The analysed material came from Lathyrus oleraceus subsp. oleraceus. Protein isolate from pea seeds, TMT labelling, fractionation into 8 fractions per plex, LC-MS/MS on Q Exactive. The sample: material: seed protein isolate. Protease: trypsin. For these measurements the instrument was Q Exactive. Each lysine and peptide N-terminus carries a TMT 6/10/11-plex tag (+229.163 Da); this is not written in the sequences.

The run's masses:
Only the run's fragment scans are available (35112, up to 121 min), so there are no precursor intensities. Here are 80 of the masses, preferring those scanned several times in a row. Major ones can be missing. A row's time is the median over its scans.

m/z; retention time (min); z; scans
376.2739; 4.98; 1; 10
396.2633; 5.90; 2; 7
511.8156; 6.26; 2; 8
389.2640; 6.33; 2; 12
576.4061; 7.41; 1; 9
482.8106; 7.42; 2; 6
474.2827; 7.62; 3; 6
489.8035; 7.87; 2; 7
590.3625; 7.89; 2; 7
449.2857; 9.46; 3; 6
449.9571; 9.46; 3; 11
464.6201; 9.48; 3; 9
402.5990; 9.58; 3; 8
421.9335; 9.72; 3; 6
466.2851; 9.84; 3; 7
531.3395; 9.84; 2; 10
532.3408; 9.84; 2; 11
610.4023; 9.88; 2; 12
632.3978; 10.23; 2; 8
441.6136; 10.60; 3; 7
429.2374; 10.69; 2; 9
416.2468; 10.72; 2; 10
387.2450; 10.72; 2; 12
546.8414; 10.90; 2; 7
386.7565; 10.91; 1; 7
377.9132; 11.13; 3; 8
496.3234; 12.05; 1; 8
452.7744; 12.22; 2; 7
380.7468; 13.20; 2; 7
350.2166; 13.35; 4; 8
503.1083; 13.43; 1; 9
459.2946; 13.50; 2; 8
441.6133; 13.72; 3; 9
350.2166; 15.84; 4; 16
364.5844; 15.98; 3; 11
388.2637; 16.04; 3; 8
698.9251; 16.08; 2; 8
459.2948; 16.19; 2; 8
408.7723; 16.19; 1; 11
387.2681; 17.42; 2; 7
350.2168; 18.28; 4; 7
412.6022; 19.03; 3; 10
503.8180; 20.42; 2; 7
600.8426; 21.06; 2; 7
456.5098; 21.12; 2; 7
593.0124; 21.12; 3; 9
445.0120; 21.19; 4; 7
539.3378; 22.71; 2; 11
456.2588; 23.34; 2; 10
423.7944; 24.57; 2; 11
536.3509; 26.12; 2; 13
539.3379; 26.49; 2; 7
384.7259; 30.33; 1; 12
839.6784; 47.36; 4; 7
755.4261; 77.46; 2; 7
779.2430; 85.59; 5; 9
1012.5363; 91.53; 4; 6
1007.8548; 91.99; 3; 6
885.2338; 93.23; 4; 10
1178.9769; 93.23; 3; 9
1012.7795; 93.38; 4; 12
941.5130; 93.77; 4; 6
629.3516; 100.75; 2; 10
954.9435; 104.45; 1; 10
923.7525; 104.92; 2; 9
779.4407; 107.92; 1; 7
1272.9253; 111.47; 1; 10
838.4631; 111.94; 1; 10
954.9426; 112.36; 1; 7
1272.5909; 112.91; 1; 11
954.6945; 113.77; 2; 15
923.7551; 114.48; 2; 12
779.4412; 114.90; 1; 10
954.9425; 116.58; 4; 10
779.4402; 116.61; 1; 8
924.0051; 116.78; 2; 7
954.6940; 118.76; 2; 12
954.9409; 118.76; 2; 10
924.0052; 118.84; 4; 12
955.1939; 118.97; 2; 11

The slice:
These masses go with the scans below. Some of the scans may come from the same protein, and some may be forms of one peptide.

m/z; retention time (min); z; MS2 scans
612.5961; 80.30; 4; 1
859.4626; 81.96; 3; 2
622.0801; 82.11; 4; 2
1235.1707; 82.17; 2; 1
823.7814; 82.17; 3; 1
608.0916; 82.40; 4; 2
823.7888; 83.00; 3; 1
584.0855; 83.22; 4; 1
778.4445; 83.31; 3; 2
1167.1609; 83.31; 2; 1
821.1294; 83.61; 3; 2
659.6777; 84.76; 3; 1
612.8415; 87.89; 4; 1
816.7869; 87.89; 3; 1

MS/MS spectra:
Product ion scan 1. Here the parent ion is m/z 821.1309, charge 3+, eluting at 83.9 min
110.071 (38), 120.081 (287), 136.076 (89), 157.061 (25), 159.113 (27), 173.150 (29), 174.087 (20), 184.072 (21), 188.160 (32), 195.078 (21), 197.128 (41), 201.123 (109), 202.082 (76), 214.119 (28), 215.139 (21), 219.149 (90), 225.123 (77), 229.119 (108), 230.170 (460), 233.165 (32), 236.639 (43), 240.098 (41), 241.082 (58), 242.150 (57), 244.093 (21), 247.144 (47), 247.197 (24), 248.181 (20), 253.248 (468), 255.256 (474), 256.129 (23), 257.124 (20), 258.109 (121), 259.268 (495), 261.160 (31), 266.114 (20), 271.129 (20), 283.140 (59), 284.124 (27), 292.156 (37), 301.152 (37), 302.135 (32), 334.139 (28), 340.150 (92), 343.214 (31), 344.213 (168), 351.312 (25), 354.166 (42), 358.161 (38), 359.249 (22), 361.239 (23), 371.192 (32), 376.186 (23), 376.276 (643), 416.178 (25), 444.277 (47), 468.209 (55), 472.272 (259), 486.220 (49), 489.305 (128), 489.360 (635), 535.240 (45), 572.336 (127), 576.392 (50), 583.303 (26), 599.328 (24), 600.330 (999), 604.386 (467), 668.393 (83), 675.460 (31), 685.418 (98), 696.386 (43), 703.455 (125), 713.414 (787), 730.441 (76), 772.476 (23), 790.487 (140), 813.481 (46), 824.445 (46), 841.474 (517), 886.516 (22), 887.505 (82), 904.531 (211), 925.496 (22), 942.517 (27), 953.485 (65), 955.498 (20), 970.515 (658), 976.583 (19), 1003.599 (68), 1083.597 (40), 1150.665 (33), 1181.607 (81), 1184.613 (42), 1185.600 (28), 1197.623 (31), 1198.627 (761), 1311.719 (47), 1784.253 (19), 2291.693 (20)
Annotation: none
Putative peptide: not identified

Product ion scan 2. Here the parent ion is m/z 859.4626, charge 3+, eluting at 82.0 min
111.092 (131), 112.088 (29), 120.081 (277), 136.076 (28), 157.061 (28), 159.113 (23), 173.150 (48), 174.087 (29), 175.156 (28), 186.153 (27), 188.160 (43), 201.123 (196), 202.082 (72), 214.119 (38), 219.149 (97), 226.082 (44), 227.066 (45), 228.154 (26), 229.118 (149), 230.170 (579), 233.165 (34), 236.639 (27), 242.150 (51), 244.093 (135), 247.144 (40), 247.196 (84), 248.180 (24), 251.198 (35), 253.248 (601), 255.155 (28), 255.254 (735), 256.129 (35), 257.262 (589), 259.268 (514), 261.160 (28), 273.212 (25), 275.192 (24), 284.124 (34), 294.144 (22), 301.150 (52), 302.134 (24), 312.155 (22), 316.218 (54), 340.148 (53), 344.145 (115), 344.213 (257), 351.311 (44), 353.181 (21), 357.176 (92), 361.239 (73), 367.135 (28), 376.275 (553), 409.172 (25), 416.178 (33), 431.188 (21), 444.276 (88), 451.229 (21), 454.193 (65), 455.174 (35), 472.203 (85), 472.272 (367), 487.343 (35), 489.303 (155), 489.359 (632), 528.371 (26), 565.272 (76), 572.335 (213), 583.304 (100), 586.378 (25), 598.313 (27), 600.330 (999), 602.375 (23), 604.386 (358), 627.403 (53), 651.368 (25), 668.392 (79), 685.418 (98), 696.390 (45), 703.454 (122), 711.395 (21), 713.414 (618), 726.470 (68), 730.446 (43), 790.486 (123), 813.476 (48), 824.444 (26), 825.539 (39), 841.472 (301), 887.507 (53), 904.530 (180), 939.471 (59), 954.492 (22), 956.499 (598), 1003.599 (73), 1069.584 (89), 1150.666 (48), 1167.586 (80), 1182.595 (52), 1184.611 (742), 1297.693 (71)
Annotation:
b1: 344.213
b2: 472.272
b3: 600.330
b4: 713.414
b5: 841.472
b6: 956.499
b7: 1069.584
b8: 1184.611
b9: 1297.693
b3-NH3: 583.304
b4-NH3: 696.390
b5-NH3: 824.444
b6-NH3: 939.471
b8-NH3: 1167.586
a1: 316.218
a2: 444.276
a3: 572.335
a4: 685.418
a5: 813.476
int. SVD-H2O: 284.124
int. VNS: 301.150
int. SVD: 302.134
int. DLD: 344.145
int. LQD: 357.176
int. NSVD: 416.178
int. QDLD: 472.203
int. DLK: 586.378
imm F: 120.081
cleaved tag: 230.170
Putative peptide: NQQLQDLDLFVNSVDLKE (possible, 45%) / NQQLQDLDIFVNSVDIKE (possible, 45%)
The I/L forms fit the peaks equally well.
Protein: Vicilin 47k (vc-2, D3VNE0)

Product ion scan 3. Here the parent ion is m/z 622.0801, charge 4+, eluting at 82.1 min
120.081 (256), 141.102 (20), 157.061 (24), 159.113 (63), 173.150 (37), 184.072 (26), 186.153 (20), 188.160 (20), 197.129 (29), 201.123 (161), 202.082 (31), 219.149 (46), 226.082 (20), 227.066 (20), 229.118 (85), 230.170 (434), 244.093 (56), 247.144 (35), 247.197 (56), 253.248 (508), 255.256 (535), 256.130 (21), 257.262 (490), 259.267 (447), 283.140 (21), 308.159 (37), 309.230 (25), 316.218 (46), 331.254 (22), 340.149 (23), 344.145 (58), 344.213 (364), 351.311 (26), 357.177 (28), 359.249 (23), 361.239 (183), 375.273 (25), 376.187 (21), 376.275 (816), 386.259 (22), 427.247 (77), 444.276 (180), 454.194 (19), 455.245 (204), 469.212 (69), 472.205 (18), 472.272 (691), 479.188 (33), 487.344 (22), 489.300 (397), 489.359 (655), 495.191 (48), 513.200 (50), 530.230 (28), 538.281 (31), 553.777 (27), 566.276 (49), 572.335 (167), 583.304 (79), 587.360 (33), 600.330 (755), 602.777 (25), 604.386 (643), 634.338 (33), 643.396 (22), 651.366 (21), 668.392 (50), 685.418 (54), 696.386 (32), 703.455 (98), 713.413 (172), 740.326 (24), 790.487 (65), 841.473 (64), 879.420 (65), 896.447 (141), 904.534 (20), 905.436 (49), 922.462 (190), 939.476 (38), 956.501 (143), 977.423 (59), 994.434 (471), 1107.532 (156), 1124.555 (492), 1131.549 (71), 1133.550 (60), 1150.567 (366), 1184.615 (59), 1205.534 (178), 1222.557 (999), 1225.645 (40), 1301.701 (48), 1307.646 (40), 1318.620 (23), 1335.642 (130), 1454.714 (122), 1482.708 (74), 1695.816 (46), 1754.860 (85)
Annotation:
y1: 376.275
y2: 489.359
y3: 604.386
y4: 703.455
y5: 790.487
y6: 904.534
b1: 344.213
b2: 472.272
b3: 600.330
b4: 713.413
b5: 841.473
b7: 1107.532
b8: 1222.557
b9: 1335.642
b10: 1482.708
b12: 1695.816
y1-NH3: 359.249
y3-NH3: 587.360
b2-NH3: 455.245
b3-NH3: 583.304
b4-NH3: 696.386
b6-NH3: 977.423
b8-NH3: 1205.534
b9-NH3: 1318.620
a1: 316.218
a2: 444.276
a3: 572.335
a4: 685.418
a9: 1307.646
a10: 1454.714
int. NS-H2O: 184.072
int. LD-CO: 201.123
int. NS: 202.082
int. FV-CO: 219.149
int. LD: 229.118
int. FV: 247.144
int. DLF: 376.187
imm F: 120.081
cleaved tag: 230.170
Putative peptide: NQQLQDLDLFVNSVDLK with a calcium ion in place of two protons (+37.947 Da); the site is not settled (possible, 45%) / NQQLQDLDIFVNSVDIK plus a calcium ion in place of two protons (+37.947 Da), site not determined (possible, 45%)
The I/L forms fit the peaks equally well.
Protein: Vicilin 47k (vc-2, D3VNE0)

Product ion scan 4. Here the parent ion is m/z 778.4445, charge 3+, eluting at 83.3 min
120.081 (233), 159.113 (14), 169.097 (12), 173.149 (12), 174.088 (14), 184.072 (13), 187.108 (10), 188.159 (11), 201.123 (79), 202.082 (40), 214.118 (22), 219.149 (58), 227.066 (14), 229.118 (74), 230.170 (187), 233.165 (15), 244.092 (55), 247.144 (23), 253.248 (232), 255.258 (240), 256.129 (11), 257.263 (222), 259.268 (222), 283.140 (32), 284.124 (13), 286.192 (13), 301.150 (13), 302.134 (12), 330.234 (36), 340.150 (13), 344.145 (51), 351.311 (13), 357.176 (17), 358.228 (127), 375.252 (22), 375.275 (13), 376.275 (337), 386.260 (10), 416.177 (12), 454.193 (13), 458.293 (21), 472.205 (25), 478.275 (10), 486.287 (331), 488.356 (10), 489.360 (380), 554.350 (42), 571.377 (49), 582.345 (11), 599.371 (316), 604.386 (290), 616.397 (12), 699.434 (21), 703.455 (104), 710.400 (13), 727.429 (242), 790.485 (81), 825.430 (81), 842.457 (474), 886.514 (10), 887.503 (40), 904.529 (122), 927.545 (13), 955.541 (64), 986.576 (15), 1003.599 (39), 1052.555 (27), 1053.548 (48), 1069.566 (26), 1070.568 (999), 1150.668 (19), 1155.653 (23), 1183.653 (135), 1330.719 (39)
Annotation:
y1: 376.275
y2: 489.360
y3: 604.386
y4: 703.455
y5: 790.485
y6: 904.529
y7: 1003.599
y8: 1150.668
b1: 358.228
b2: 486.287
b3: 599.371
b4: 727.429
b5: 842.457
b6: 955.541
b7: 1070.568
b8: 1183.653
b9: 1330.719
y6-H2O: 886.514
y6-NH3: 887.503
y7-NH3: 986.576
b3-NH3: 582.345
b4-NH3: 710.400
b5-NH3: 825.430
b7-H2O: 1052.555
b7-NH3: 1053.548
a1: 330.234
a2: 458.293
a3: 571.377
a4: 699.434
a6: 927.545
a8: 1155.653
int. SV-CO: 159.113
int. SV-H2O: 169.097
int. NS-CO: 174.088
int. NS-H2O: 184.072
int. SV: 187.108
int. DL-CO: 201.123
int. NS: 202.082
int. VN: 214.118
int. FV-CO: 219.149
int. DL: 229.118
int. QD: 244.092
int. FV: 247.144
int. VNS-H2O: 283.140
int. SVD-H2O: 284.124
int. VNS: 301.150
int. SVD: 302.134
int. DLD: 344.145
int. LQD: 357.176
int. NSVD: 416.177
int. QDLD: 472.205
imm F: 120.081
cleaved tag: 230.170
Putative peptide: QQLQDLDLFVNSVDLK (possible, 50%) / QQLQDLDIFVNSVDIK (possible, 50%)
The I/L forms fit the peaks equally well.
Protein: Vicilin 47k (vc-2, D3VNE0)

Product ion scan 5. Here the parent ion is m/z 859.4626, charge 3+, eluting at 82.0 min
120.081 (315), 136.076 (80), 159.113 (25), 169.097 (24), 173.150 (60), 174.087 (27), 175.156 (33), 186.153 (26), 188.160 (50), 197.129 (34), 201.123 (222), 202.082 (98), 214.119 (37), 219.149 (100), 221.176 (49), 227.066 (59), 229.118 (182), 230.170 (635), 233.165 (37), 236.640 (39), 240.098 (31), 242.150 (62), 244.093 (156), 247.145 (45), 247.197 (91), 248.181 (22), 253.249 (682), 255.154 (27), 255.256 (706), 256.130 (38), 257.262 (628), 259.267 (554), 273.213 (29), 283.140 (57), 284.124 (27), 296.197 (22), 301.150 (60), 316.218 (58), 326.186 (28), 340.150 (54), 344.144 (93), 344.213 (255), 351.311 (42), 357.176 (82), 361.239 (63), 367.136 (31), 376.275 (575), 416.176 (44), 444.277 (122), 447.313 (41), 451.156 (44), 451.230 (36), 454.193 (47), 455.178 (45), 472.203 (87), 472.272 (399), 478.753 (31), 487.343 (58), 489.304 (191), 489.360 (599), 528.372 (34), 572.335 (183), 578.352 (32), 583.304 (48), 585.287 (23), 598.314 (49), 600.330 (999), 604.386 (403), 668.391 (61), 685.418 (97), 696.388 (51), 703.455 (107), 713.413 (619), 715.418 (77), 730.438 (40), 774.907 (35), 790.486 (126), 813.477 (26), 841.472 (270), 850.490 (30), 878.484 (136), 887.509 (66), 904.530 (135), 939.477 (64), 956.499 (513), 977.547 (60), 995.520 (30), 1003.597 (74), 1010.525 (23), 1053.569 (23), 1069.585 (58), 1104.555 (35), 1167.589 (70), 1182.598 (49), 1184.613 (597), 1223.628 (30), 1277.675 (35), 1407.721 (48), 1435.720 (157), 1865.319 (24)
Annotation:
b1: 344.213
b2: 472.272
b3: 600.330
b4: 713.413
b5: 841.472
b6: 956.499
b7: 1069.585
b8: 1184.613
y4-H2O: 715.418
b3-NH3: 583.304
b4-NH3: 696.388
b6-NH3: 939.477
b8-NH3: 1167.589
a1: 316.218
a2: 444.277
a3: 572.335
a4: 685.418
a5: 813.477
int. VNS-H2O: 283.140
int. VNS: 301.150
int. DLD: 344.144
int. LQD: 357.176
int. NSVD: 416.176
int. QDLD: 472.203
imm F: 120.081
cleaved tag: 230.170
Putative peptide: NQQLQDLDLFVNSVDLKE (unlikely, 35%) / NQQLQDLDIFVNSVDIKE (unlikely, 35%)
The I/L forms fit the peaks equally well.
Protein: Vicilin 47k (vc-2, D3VNE0), if the peptide is right

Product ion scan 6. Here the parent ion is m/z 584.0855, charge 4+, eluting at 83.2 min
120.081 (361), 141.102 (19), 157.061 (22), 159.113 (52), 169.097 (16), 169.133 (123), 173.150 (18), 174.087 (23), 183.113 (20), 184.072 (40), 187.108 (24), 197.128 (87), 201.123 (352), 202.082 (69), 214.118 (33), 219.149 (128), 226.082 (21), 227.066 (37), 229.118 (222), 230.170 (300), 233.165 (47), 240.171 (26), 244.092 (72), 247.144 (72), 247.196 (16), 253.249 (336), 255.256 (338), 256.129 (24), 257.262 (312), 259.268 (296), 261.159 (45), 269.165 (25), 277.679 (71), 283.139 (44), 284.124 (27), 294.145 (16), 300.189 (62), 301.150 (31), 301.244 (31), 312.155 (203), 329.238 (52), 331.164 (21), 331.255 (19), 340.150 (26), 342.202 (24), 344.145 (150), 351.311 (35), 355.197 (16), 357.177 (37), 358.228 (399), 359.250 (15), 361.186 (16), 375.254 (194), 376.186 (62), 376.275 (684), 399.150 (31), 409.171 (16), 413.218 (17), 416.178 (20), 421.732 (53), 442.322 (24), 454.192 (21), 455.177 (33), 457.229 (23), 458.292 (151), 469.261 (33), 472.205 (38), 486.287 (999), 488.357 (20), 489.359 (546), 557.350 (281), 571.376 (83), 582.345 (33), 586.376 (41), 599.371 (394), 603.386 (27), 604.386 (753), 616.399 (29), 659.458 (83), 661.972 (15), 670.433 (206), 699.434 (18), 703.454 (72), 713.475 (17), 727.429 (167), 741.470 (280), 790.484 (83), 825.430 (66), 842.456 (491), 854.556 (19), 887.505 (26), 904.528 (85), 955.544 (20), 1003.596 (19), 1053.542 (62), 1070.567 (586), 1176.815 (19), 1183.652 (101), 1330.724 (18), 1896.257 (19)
Annotation:
y1: 376.275
y2: 489.359
y3: 604.386
y4: 703.454
y5: 790.484
y6: 904.528
y7: 1003.596
b1: 358.228
b2: 486.287
b3: 599.371
b4: 727.429
b5: 842.456
b6: 955.544
b7: 1070.567
b8: 1183.652
b9: 1330.724
y1-NH3: 359.250
y3-H2O: 586.376
y6-NH3: 887.505
b2-NH3: 469.261
b3-NH3: 582.345
b5-NH3: 825.430
b7-NH3: 1053.542
a2: 458.292
a3: 571.376
a4: 699.434
int. SV-CO: 159.113
int. SV-H2O: 169.097
int. NS-CO: 174.087
int. NS-H2O: 184.072
int. SV: 187.108
int. DL-CO: 201.123
int. NS: 202.082
int. VN: 214.118
int. FV-CO: 219.149
int. DL: 229.118
int. LF-CO: 233.165
int. QD: 244.092
int. FV: 247.144
int. LF: 261.159
int. VNS-H2O: 283.139
int. VNS: 301.150
int. LDL: 342.202
int. DLD: 344.145
int. LQD: 357.177
int. FVN: 361.186
int. DLF: 376.186
int. NSVD: 416.178
int. DLDL: 457.229
int. QDLD: 472.205
imm F: 120.081
cleaved tag: 230.170
Putative peptide: QQLQDLDLFVNSVDLK (possible, 50%) / QQLQDLDIFVNSVDIK (possible, 50%)
The I/L forms fit the peaks equally well.
Protein: Vicilin 47k (vc-2, D3VNE0)

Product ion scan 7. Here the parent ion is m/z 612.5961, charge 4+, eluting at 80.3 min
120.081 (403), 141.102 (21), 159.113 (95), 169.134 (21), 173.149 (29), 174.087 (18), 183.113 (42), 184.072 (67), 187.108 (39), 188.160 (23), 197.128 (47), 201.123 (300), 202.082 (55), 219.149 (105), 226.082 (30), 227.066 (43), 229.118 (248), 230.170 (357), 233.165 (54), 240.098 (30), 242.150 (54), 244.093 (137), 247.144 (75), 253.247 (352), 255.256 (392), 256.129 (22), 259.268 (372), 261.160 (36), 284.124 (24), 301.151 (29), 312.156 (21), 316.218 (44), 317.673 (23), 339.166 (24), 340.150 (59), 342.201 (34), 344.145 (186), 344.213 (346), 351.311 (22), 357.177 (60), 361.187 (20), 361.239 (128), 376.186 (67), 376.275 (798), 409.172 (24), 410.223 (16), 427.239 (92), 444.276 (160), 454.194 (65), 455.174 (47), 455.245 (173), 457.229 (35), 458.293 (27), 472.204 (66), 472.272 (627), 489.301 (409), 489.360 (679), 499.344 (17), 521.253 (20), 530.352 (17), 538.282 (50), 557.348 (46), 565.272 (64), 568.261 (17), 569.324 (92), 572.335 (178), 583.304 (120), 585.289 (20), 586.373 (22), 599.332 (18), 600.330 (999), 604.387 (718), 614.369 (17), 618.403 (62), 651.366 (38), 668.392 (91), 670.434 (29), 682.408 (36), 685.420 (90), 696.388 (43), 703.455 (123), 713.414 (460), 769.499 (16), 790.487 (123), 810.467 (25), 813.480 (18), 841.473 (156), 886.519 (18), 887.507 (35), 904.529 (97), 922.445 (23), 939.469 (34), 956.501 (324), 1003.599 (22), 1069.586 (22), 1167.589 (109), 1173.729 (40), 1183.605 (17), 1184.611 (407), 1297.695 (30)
Annotation:
y1: 376.275
y2: 489.360
y3: 604.387
y4: 703.455
y5: 790.487
y6: 904.529
y7: 1003.599
b1: 344.213
b2: 472.272
b3: 600.330
b4: 713.414
b5: 841.473
b6: 956.501
b7: 1069.586
b8: 1184.611
b9: 1297.695
y3-H2O: 586.373
y6-H2O: 886.519
y6-NH3: 887.507
b2-NH3: 455.245
b3-NH3: 583.304
b4-NH3: 696.388
b6-NH3: 939.469
b8-NH3: 1167.589
a1: 316.218
a2: 444.276
a3: 572.335
a4: 685.420
a5: 813.480
int. SV-CO: 159.113
int. NS-CO: 174.087
int. NS-H2O: 184.072
int. SV: 187.108
int. DL-CO: 201.123
int. NS: 202.082
int. FV-CO: 219.149
int. DL: 229.118
int. LF-CO: 233.165
int. QL: 242.150
int. QD: 244.093
int. FV: 247.144
int. LF: 261.160
int. VNS: 301.151
int. LDL: 342.201
int. DLD: 344.145
int. LQD: 357.177
int. FVN: 361.187
int. DLF: 376.186
int. DLDL: 457.229
int. QDLD: 472.204
imm F: 120.081
cleaved tag: 230.170
Putative peptide: NQQLQDLDLFVNSVDLK (possible, 50%) / NQQLQDLDIFVNSVDIK (possible, 50%)
The I/L forms fit the peaks equally well.
Protein: Vicilin 47k (vc-2, D3VNE0)

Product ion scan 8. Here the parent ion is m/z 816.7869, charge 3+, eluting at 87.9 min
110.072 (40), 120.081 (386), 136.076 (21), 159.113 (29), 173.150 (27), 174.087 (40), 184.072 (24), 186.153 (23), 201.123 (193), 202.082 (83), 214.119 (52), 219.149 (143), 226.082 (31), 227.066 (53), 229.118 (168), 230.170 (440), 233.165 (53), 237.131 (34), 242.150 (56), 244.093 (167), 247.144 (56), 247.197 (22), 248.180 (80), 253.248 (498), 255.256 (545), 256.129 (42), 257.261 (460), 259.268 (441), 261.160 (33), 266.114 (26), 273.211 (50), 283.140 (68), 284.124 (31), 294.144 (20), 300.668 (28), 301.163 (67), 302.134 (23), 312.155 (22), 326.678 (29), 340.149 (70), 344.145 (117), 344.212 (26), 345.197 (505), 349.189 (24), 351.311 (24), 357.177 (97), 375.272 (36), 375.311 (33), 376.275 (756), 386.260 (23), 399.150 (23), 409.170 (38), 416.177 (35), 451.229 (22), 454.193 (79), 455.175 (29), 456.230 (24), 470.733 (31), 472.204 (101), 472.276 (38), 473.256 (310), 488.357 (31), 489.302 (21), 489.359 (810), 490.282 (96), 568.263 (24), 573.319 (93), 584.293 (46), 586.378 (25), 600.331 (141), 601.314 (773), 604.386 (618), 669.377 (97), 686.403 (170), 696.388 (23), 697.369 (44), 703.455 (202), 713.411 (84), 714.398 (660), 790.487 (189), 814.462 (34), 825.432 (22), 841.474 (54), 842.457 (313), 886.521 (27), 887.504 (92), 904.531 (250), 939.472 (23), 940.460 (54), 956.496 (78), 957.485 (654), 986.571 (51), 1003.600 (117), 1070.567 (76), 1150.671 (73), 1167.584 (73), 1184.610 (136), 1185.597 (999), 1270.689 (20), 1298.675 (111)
Annotation:
y1: 376.275
y2: 489.359
y3: 604.386
y4: 703.455
y5: 790.487
y6: 904.531
y7: 1003.600
y8: 1150.671
b1: 345.197
b2: 473.256
b3: 601.314
b4: 714.398
b5: 842.457
b6: 957.485
b7: 1070.567
b8: 1185.597
b9: 1298.675
y3-H2O: 586.378
y6-H2O: 886.521
y6-NH3: 887.504
y7-NH3: 986.571
b2-NH3: 456.230
b3-NH3: 584.293
b4-H2O: 696.388
b4-NH3: 697.369
b5-NH3: 825.432
b6-H2O: 939.472
b6-NH3: 940.460
b8-H2O: 1167.584
a3: 573.319
a4: 686.403
a5: 814.462
a9: 1270.689
int. NS-CO: 174.087
int. NS-H2O: 184.072
int. DL-CO: 201.123
int. NS: 202.082
int. VN: 214.119
int. FV-CO: 219.149
int. DL: 229.118
int. LF-CO: 233.165
int. QL: 242.150
int. QD: 244.093
int. FV: 247.144
int. LF: 261.160
int. SVD-H2O: 284.124
int. SVD: 302.134
int. DLD: 344.145
int. LQD: 357.177
int. NSVD: 416.177
int. QDLD: 472.204
imm F: 120.081
cleaved tag: 230.170
Putative peptide: N[Deamidated]QQLQDLDLFVNSVDLK (possible, 45%) / N[Deamidated]QQLQDLDIFVNSVDIK (possible, 45%) / NQ[Deamidated]QLQDLDLFVNSVDLK (unlikely, 10%)
Protein: Vicilin 47k (vc-2, D3VNE0)

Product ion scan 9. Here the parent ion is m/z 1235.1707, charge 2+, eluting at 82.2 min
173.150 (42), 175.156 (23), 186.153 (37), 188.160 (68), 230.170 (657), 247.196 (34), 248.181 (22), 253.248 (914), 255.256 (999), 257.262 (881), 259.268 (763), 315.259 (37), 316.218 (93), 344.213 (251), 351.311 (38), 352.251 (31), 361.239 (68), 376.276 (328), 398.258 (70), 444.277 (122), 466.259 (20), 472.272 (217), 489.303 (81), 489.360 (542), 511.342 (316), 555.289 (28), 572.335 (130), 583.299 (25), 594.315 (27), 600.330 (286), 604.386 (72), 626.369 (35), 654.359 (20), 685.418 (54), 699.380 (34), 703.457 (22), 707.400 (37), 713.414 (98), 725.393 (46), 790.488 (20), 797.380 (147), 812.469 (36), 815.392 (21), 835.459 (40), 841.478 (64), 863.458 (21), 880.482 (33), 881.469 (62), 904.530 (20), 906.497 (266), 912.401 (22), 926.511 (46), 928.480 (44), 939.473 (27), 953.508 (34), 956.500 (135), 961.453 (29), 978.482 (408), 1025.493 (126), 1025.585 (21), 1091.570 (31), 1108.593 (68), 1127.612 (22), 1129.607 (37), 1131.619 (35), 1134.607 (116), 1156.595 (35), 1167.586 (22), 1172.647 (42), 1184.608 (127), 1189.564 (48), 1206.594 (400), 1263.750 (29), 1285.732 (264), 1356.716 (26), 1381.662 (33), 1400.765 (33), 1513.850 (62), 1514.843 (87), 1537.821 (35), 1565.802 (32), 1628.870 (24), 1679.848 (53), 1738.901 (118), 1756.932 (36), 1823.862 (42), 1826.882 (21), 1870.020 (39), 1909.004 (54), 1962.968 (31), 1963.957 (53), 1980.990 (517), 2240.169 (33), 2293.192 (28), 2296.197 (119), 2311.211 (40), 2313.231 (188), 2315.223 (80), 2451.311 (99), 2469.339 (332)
Annotation: none
Putative peptide: no reliable match

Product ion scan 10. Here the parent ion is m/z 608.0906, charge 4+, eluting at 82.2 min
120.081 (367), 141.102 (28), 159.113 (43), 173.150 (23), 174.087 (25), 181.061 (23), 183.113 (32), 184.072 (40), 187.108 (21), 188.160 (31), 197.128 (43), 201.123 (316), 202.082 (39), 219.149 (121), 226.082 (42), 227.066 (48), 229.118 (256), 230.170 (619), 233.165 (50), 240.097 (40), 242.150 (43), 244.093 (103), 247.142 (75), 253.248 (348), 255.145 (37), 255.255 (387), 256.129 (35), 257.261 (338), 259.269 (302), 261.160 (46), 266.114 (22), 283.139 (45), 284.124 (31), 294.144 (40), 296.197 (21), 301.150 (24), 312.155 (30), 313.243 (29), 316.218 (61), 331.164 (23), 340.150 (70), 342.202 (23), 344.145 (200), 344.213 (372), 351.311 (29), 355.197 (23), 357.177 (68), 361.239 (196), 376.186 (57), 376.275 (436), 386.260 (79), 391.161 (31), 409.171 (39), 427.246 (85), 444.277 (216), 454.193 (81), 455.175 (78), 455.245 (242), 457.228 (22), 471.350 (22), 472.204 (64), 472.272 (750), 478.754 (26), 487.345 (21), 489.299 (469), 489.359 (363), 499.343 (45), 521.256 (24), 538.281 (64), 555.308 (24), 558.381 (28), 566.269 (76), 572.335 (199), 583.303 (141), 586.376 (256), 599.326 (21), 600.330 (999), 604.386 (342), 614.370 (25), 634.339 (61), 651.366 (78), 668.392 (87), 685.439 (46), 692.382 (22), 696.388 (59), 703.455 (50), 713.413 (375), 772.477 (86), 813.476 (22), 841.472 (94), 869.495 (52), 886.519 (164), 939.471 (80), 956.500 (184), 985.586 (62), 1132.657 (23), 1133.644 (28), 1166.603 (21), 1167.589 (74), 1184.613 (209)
Annotation:
y1: 376.275
y2: 489.359
y3: 604.386
y4: 703.455
y5: 772.477
y6: 886.519
y7: 985.586
y8: 1132.657
b1: 344.213
b2: 472.272
b3: 600.330
b4: 713.413
b5: 841.472
b6: 956.500
b8: 1184.613
y2-H2O: 471.350
y3-H2O: 586.376
y4-H2O: 685.439
y6-NH3: 869.495
y9-H2O^2: 614.370
b2-NH3: 455.245
b3-NH3: 583.303
b4-NH3: 696.388
b6-NH3: 939.471
b8-H2O: 1166.603
b8-NH3: 1167.589
a1: 316.218
a2: 444.277
a3: 572.335
a5: 813.476
int. NS[Dehydrated]: 184.072
int. DL-CO: 201.123
int. FV-CO: 219.149
int. DL: 229.118
int. LF-CO: 233.165
int. QL: 242.150
int. QD: 244.093
int. FV: 247.142
int. LF: 261.160
int. S[Dehydrated]VD-H2O: 266.114
int. VNS[Dehydrated]: 283.139
int. S[Dehydrated]VD: 284.124
int. LDL: 342.202
int. DLD: 344.145
int. LQD: 357.177
int. DLF: 376.186
int. DLDL: 457.228
int. QDLD: 472.204
imm F: 120.081
cleaved tag: 230.170
Putative peptide: NQQLQDLDLFVNS[Dehydrated]VDLK (possible, 40%) / NQQLQDLDIFVNS[Dehydrated]VDIK (possible, 40%) / NQQLQDLDLFVNSVD[Dehydrated]LK (unlikely, 5%)
Protein: Vicilin 47k (vc-2, D3VNE0)

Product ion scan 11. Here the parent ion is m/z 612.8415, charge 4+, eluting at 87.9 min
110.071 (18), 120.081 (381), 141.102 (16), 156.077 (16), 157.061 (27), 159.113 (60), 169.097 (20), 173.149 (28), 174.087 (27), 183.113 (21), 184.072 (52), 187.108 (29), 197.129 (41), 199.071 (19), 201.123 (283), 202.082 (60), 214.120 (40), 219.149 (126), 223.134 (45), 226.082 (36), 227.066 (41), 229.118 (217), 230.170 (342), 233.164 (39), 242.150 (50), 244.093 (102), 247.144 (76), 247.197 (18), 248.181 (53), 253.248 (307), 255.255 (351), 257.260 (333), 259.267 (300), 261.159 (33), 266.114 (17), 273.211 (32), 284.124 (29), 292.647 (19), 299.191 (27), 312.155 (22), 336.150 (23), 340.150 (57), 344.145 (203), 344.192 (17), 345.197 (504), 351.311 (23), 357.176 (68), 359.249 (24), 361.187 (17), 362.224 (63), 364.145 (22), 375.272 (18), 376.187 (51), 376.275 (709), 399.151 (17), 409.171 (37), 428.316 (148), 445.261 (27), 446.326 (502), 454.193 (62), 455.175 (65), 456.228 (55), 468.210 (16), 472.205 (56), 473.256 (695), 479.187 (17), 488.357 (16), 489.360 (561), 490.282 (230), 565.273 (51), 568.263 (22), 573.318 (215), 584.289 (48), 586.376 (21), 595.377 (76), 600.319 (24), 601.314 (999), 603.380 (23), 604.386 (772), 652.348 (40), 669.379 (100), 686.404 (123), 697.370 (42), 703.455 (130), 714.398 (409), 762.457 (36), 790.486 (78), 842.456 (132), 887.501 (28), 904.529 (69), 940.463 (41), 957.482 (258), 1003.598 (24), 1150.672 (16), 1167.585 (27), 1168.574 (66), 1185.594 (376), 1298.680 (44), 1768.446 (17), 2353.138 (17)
Annotation:
y1: 376.275
y2: 489.360
y3: 604.386
y4: 703.455
y5: 790.486
y6: 904.529
y7: 1003.598
y8: 1150.672
b1: 345.197
b2: 473.256
b3: 601.314
b4: 714.398
b5: 842.456
b6: 957.482
b8: 1185.594
b9: 1298.680
y1-NH3: 359.249
y3-H2O: 586.376
y6-NH3: 887.501
b2-NH3: 456.228
b3-NH3: 584.289
b4-NH3: 697.370
b6-NH3: 940.463
b8-H2O: 1167.585
b8-NH3: 1168.574
a2: 445.261
a3: 573.318
a4: 686.404
int. SV-CO: 159.113
int. SV-H2O: 169.097
int. NS-CO: 174.087
int. NS-H2O: 184.072
int. SV: 187.108
int. DL-CO: 201.123
int. NS: 202.082
int. VN: 214.120
int. FV-CO: 219.149
int. DL: 229.118
int. LF-CO: 233.164
int. QL: 242.150
int. QD: 244.093
int. FV: 247.144
int. LF: 261.159
int. DLD: 344.145
int. LQD: 357.176
int. FVN: 361.187
int. DLF: 376.187
int. QDLD: 472.205
imm F: 120.081
cleaved tag: 230.170
Putative peptide: N[Deamidated]QQLQDLDLFVNSVDLK (possible, 50%) / N[Deamidated]QQLQDLDIFVNSVDIK (possible, 50%)
The I/L forms fit the peaks equally well.
Protein: Vicilin 47k (vc-2, D3VNE0)

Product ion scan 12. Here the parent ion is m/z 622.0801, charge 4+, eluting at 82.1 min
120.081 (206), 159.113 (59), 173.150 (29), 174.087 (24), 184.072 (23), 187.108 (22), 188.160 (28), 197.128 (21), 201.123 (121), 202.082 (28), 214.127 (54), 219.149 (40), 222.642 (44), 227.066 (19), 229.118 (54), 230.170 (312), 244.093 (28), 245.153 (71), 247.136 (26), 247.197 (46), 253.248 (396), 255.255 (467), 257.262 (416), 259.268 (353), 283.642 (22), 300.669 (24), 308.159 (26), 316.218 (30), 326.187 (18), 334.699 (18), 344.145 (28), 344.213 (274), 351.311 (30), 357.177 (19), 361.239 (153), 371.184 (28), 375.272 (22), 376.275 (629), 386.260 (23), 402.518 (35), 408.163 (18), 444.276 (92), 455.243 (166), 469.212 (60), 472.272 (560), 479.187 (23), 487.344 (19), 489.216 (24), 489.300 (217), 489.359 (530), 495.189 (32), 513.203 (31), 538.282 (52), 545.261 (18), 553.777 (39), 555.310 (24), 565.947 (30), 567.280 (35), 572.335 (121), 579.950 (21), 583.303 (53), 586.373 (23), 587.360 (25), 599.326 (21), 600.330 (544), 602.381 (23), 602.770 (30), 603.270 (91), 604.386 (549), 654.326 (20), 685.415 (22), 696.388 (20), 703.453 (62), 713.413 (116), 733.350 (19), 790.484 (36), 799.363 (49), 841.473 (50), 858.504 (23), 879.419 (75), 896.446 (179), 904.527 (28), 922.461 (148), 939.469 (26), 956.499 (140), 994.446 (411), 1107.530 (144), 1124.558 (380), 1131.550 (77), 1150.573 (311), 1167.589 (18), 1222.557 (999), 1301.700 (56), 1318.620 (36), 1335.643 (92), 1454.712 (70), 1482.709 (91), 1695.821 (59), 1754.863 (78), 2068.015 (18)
Annotation:
y1: 376.275
y2: 489.359
y3: 604.386
y4: 703.453
y5: 790.484
y6: 904.527
b1: 344.213
b2: 472.272
b3: 600.330
b4: 713.413
b5: 841.473
b6: 994.446
b7: 1107.530
b8: 1222.557
b9: 1335.643
b10: 1482.709
b12: 1695.821
y3-H2O: 586.373
y3-NH3: 587.360
b2-NH3: 455.243
b3-NH3: 583.303
b4-NH3: 696.388
b9-NH3: 1318.620
a1: 316.218
a2: 444.276
a3: 572.335
a4: 685.415
a10: 1454.712
int. SV-CO: 159.113
int. NS-CO: 174.087
int. NS-H2O: 184.072
int. SV: 187.108
int. LD-CO: 201.123
int. NS: 202.082
int. LD: 229.118
imm F: 120.081
cleaved tag: 230.170
Putative peptide: NQQLQDLDLFVNSVDLK plus a calcium ion in place of two protons (+37.947 Da), site not determined (possible, 45%) / NQQLQDLDIFVNSVDIK with a calcium ion in place of two protons (+37.947 Da); the site is not settled (possible, 45%)
The I/L forms fit the peaks equally well.
Protein: Vicilin 47k (vc-2, D3VNE0)

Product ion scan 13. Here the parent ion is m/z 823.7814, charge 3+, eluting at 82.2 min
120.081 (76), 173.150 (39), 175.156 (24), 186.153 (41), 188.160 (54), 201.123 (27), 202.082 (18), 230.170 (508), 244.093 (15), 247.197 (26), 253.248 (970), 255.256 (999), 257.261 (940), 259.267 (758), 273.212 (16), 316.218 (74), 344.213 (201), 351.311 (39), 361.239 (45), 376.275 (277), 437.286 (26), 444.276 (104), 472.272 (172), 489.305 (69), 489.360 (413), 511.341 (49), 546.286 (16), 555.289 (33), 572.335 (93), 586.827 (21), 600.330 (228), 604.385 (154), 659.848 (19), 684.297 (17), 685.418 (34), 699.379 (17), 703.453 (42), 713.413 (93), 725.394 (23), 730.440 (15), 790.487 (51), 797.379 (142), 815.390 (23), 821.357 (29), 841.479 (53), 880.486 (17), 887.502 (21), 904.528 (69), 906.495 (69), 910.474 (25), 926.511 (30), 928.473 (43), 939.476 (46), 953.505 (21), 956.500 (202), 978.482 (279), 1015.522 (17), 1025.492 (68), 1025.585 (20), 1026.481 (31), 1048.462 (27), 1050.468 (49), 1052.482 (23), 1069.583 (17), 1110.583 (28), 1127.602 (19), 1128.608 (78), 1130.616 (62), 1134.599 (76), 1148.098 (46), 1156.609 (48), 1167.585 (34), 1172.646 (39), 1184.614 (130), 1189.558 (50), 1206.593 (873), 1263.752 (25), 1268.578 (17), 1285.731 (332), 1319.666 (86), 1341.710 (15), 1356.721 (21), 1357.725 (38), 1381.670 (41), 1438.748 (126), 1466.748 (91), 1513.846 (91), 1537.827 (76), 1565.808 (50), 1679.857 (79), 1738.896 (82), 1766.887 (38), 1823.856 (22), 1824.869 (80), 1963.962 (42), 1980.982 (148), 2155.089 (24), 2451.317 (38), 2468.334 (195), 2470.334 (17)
Annotation:
y1: 376.275
y2: 489.360
y3: 604.385
y4: 703.453
y5: 790.487
y6: 904.528
y9: 1263.752
y11: 1513.846
b1: 344.213
b2: 472.272
b3: 600.330
b4: 713.413
b5: 841.479
b6: 956.500
b7: 1069.583
b8: 1206.593
b9: 1319.666
b10: 1466.748
b11: 1565.808
b12: 1679.857
b13: 1766.887
b15: 1980.982
y6-NH3: 887.502
y14-H2O^2: 926.511
b6-NH3: 939.476
b8-NH3: 1189.558
b15-NH3: 1963.962
a1: 316.218
a2: 444.276
a3: 572.335
a4: 685.418
a10: 1438.748
a11: 1537.827
a13: 1738.896
imm F: 120.081
cleaved tag: 230.170
Putative peptide: NQQLQDLDLFVNSVDLK with a sodium ion in place of a proton (+21.982 Da) (unlocalised) (possible, 45%) / NQQLQDLDIFVNSVDIK, carrying a sodium ion in place of a proton (+21.982 Da) at an undetermined site (possible, 45%)
The I/L forms fit the peaks equally well.
Protein: Vicilin 47k (vc-2, D3VNE0)

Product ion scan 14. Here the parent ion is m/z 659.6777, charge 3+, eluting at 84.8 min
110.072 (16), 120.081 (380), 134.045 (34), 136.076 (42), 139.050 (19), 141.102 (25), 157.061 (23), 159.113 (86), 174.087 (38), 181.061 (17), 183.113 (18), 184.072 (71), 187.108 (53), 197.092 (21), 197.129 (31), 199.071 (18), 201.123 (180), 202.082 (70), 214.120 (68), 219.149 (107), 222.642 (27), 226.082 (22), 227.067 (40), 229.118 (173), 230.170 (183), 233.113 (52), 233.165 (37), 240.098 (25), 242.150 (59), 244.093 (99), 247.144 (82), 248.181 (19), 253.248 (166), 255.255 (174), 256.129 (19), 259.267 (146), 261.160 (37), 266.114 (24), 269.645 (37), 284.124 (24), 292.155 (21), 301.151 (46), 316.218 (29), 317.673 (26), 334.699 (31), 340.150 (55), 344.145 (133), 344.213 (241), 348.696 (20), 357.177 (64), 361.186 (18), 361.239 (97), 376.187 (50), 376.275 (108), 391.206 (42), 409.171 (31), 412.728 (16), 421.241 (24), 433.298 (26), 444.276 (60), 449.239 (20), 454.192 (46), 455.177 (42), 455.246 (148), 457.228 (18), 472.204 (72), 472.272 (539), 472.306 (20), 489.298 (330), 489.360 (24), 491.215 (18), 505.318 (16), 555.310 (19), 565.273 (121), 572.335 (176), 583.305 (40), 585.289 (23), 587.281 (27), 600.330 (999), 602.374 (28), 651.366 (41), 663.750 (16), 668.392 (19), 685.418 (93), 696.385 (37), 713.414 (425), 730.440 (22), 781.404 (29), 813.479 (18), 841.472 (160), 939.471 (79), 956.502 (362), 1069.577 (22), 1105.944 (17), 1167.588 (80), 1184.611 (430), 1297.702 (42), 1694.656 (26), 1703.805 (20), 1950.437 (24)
Annotation:
y1: 134.045
y2: 233.113
b1: 344.213
b2: 472.272
b3: 600.330
b4: 713.414
b5: 841.472
b6: 956.502
b7: 1069.577
b8: 1184.611
b9: 1297.702
b2-NH3: 455.246
b3-NH3: 583.305
b4-NH3: 696.385
b6-NH3: 939.471
b8-NH3: 1167.588
a1: 316.218
a2: 444.276
a3: 572.335
a4: 685.418
a5: 813.479
int. SV-CO: 159.113
int. NS-CO: 174.087
int. NS-H2O: 184.072
int. SV: 187.108
int. DL-CO: 201.123
int. NS: 202.082
int. VN: 214.120
int. FV-CO: 219.149
int. DL: 229.118
int. LF-CO: 233.165
int. QL: 242.150
int. QD: 244.093
int. FV: 247.144
int. LF: 261.160
int. VNS: 301.151
int. DLD: 344.145
int. LQD: 357.177
int. FVN: 361.186
int. DLF: 376.187
int. DLDL: 457.228
int. QDLD: 472.204
imm F: 120.081
cleaved tag: 230.170
Putative peptide: NQQLQDLDLFVNSVD (possible, 50%) / NQQLQDLDIFVNSVD (possible, 50%)
The I/L forms fit the peaks equally well.
Protein: Vicilin 47k (vc-2, D3VNE0)

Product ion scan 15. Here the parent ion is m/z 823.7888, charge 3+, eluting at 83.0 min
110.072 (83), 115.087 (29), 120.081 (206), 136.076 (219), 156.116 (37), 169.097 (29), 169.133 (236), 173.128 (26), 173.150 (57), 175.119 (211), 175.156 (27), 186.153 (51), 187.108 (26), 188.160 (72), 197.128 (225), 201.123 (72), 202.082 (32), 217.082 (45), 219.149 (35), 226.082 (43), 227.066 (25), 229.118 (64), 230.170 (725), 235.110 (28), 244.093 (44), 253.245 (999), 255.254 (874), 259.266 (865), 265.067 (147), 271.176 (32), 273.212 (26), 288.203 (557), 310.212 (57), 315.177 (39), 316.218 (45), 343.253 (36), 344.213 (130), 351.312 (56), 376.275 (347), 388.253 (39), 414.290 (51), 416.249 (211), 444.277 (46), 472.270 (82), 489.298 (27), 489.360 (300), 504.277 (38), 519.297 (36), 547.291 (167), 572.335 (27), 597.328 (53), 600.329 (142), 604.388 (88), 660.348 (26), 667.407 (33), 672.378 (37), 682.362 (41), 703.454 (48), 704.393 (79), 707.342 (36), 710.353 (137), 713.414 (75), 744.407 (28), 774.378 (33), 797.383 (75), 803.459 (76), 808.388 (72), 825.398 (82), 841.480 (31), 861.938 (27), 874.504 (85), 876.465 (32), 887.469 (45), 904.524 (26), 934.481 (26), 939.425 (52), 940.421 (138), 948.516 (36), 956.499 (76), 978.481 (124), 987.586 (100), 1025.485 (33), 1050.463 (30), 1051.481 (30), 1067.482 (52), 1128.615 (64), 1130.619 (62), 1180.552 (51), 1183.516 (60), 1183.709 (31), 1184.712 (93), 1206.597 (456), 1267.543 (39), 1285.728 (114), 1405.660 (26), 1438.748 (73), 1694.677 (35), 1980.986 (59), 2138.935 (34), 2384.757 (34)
Annotation:
y1: 376.275
y2: 489.360
y3: 604.388
y4: 703.454
y6: 904.524
b1: 344.213
b2: 472.270
b3: 600.329
b4: 713.414
b5: 841.480
b6: 978.481
b8: 1206.597
b15: 1980.986
a1: 316.218
a2: 444.277
a3: 572.335
imm F: 120.081
cleaved tag: 230.170
Putative peptide: NQQLQDLDLFVNSVDLK plus a sodium ion in place of a proton (+21.982 Da), site not determined (possible, 45%) / NQQLQDLDIFVNSVDIK with a sodium ion in place of a proton (+21.982 Da); the site is not settled (possible, 45%)
The I/L forms fit the peaks equally well.
Protein: Vicilin 47k (vc-2, D3VNE0)

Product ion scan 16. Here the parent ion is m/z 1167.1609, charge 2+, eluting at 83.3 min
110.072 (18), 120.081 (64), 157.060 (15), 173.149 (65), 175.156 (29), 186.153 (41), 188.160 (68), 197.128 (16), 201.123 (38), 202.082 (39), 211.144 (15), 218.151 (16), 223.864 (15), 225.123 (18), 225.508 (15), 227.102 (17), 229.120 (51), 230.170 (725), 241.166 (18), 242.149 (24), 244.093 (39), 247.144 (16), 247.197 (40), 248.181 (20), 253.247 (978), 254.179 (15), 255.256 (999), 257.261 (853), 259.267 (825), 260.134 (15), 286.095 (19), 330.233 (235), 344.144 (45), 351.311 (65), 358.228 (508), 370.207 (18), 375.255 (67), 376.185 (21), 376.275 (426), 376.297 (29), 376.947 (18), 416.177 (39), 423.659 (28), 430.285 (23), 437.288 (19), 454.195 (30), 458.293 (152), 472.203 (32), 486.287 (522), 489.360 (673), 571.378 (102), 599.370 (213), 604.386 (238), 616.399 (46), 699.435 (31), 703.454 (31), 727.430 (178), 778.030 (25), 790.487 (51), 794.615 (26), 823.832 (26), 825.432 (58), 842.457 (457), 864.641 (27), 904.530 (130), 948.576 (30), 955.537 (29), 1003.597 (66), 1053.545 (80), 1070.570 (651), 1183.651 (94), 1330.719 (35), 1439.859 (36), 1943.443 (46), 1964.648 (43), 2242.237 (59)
Annotation:
y1: 376.275
y2: 489.360
y3: 604.386
y4: 703.454
y5: 790.487
y6: 904.530
y7: 1003.597
b1: 358.228
b2: 486.287
b3: 599.370
b4: 727.430
b5: 842.457
b6: 955.537
b7: 1070.570
b8: 1183.651
b9: 1330.719
b5-NH3: 825.432
b7-NH3: 1053.545
a1: 330.233
a2: 458.293
a3: 571.378
a4: 699.435
int. DL-CO: 201.123
int. NS: 202.082
int. DL: 229.120
int. QL: 242.149
int. QD: 244.093
int. FV: 247.144
int. DLD: 344.144
int. QLQ: 370.207
int. DLF: 376.185
int. NSVD: 416.177
int. QDLD: 472.203
imm F: 120.081
cleaved tag: 230.170
Putative peptide: QQLQDLDLFVNSVDLK (possible, 50%) / QQLQDLDIFVNSVDIK (possible, 50%)
The I/L forms fit the peaks equally well.
Protein: Vicilin 47k (vc-2, D3VNE0)

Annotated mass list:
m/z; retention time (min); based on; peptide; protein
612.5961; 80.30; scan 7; NQQLQDLDLFVNSVDLK (I or L uncertain); vc-2
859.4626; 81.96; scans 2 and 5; NQQLQDLDLFVNSVDLKE (I or L uncertain); vc-2
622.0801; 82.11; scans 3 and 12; NQQLQDLDLFVNSVDLK with a calcium ion in place of two protons (+37.947 Da) (unlocalised) (I or L uncertain); vc-2
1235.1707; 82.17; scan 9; unknown; -
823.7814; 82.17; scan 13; NQQLQDLDLFVNSVDLK plus a sodium ion in place of a proton (+21.982 Da), site not determined (I or L uncertain); vc-2
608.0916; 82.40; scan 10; NQQLQDLDLFVNS[Dehydrated]VDLK (site uncertain); vc-2
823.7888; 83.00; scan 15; NQQLQDLDLFVNSVDLK plus a sodium ion in place of a proton (+21.982 Da), site not determined (I or L uncertain); vc-2
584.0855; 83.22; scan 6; QQLQDLDLFVNSVDLK (I or L uncertain); vc-2
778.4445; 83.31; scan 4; QQLQDLDLFVNSVDLK (I or L uncertain); vc-2
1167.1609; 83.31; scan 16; QQLQDLDLFVNSVDLK (I or L uncertain); vc-2
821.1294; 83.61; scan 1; unknown; -
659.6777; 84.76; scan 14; NQQLQDLDLFVNSVD (I or L uncertain); vc-2
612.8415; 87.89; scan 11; N[Deamidated]QQLQDLDLFVNSVDLK (I or L uncertain); vc-2
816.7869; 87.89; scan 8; N[Deamidated]QQLQDLDLFVNSVDLK (site uncertain); vc-2

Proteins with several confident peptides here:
- Scans 2, 3, 4, 6, 7, 8, 10, 11, 12, 13, 14, 15 and 16: 4 peptides of Vicilin 47k (vc-2, D3VNE0). These scans cover residues 277-294 of its 441 residues. Scan 5 may belong here too.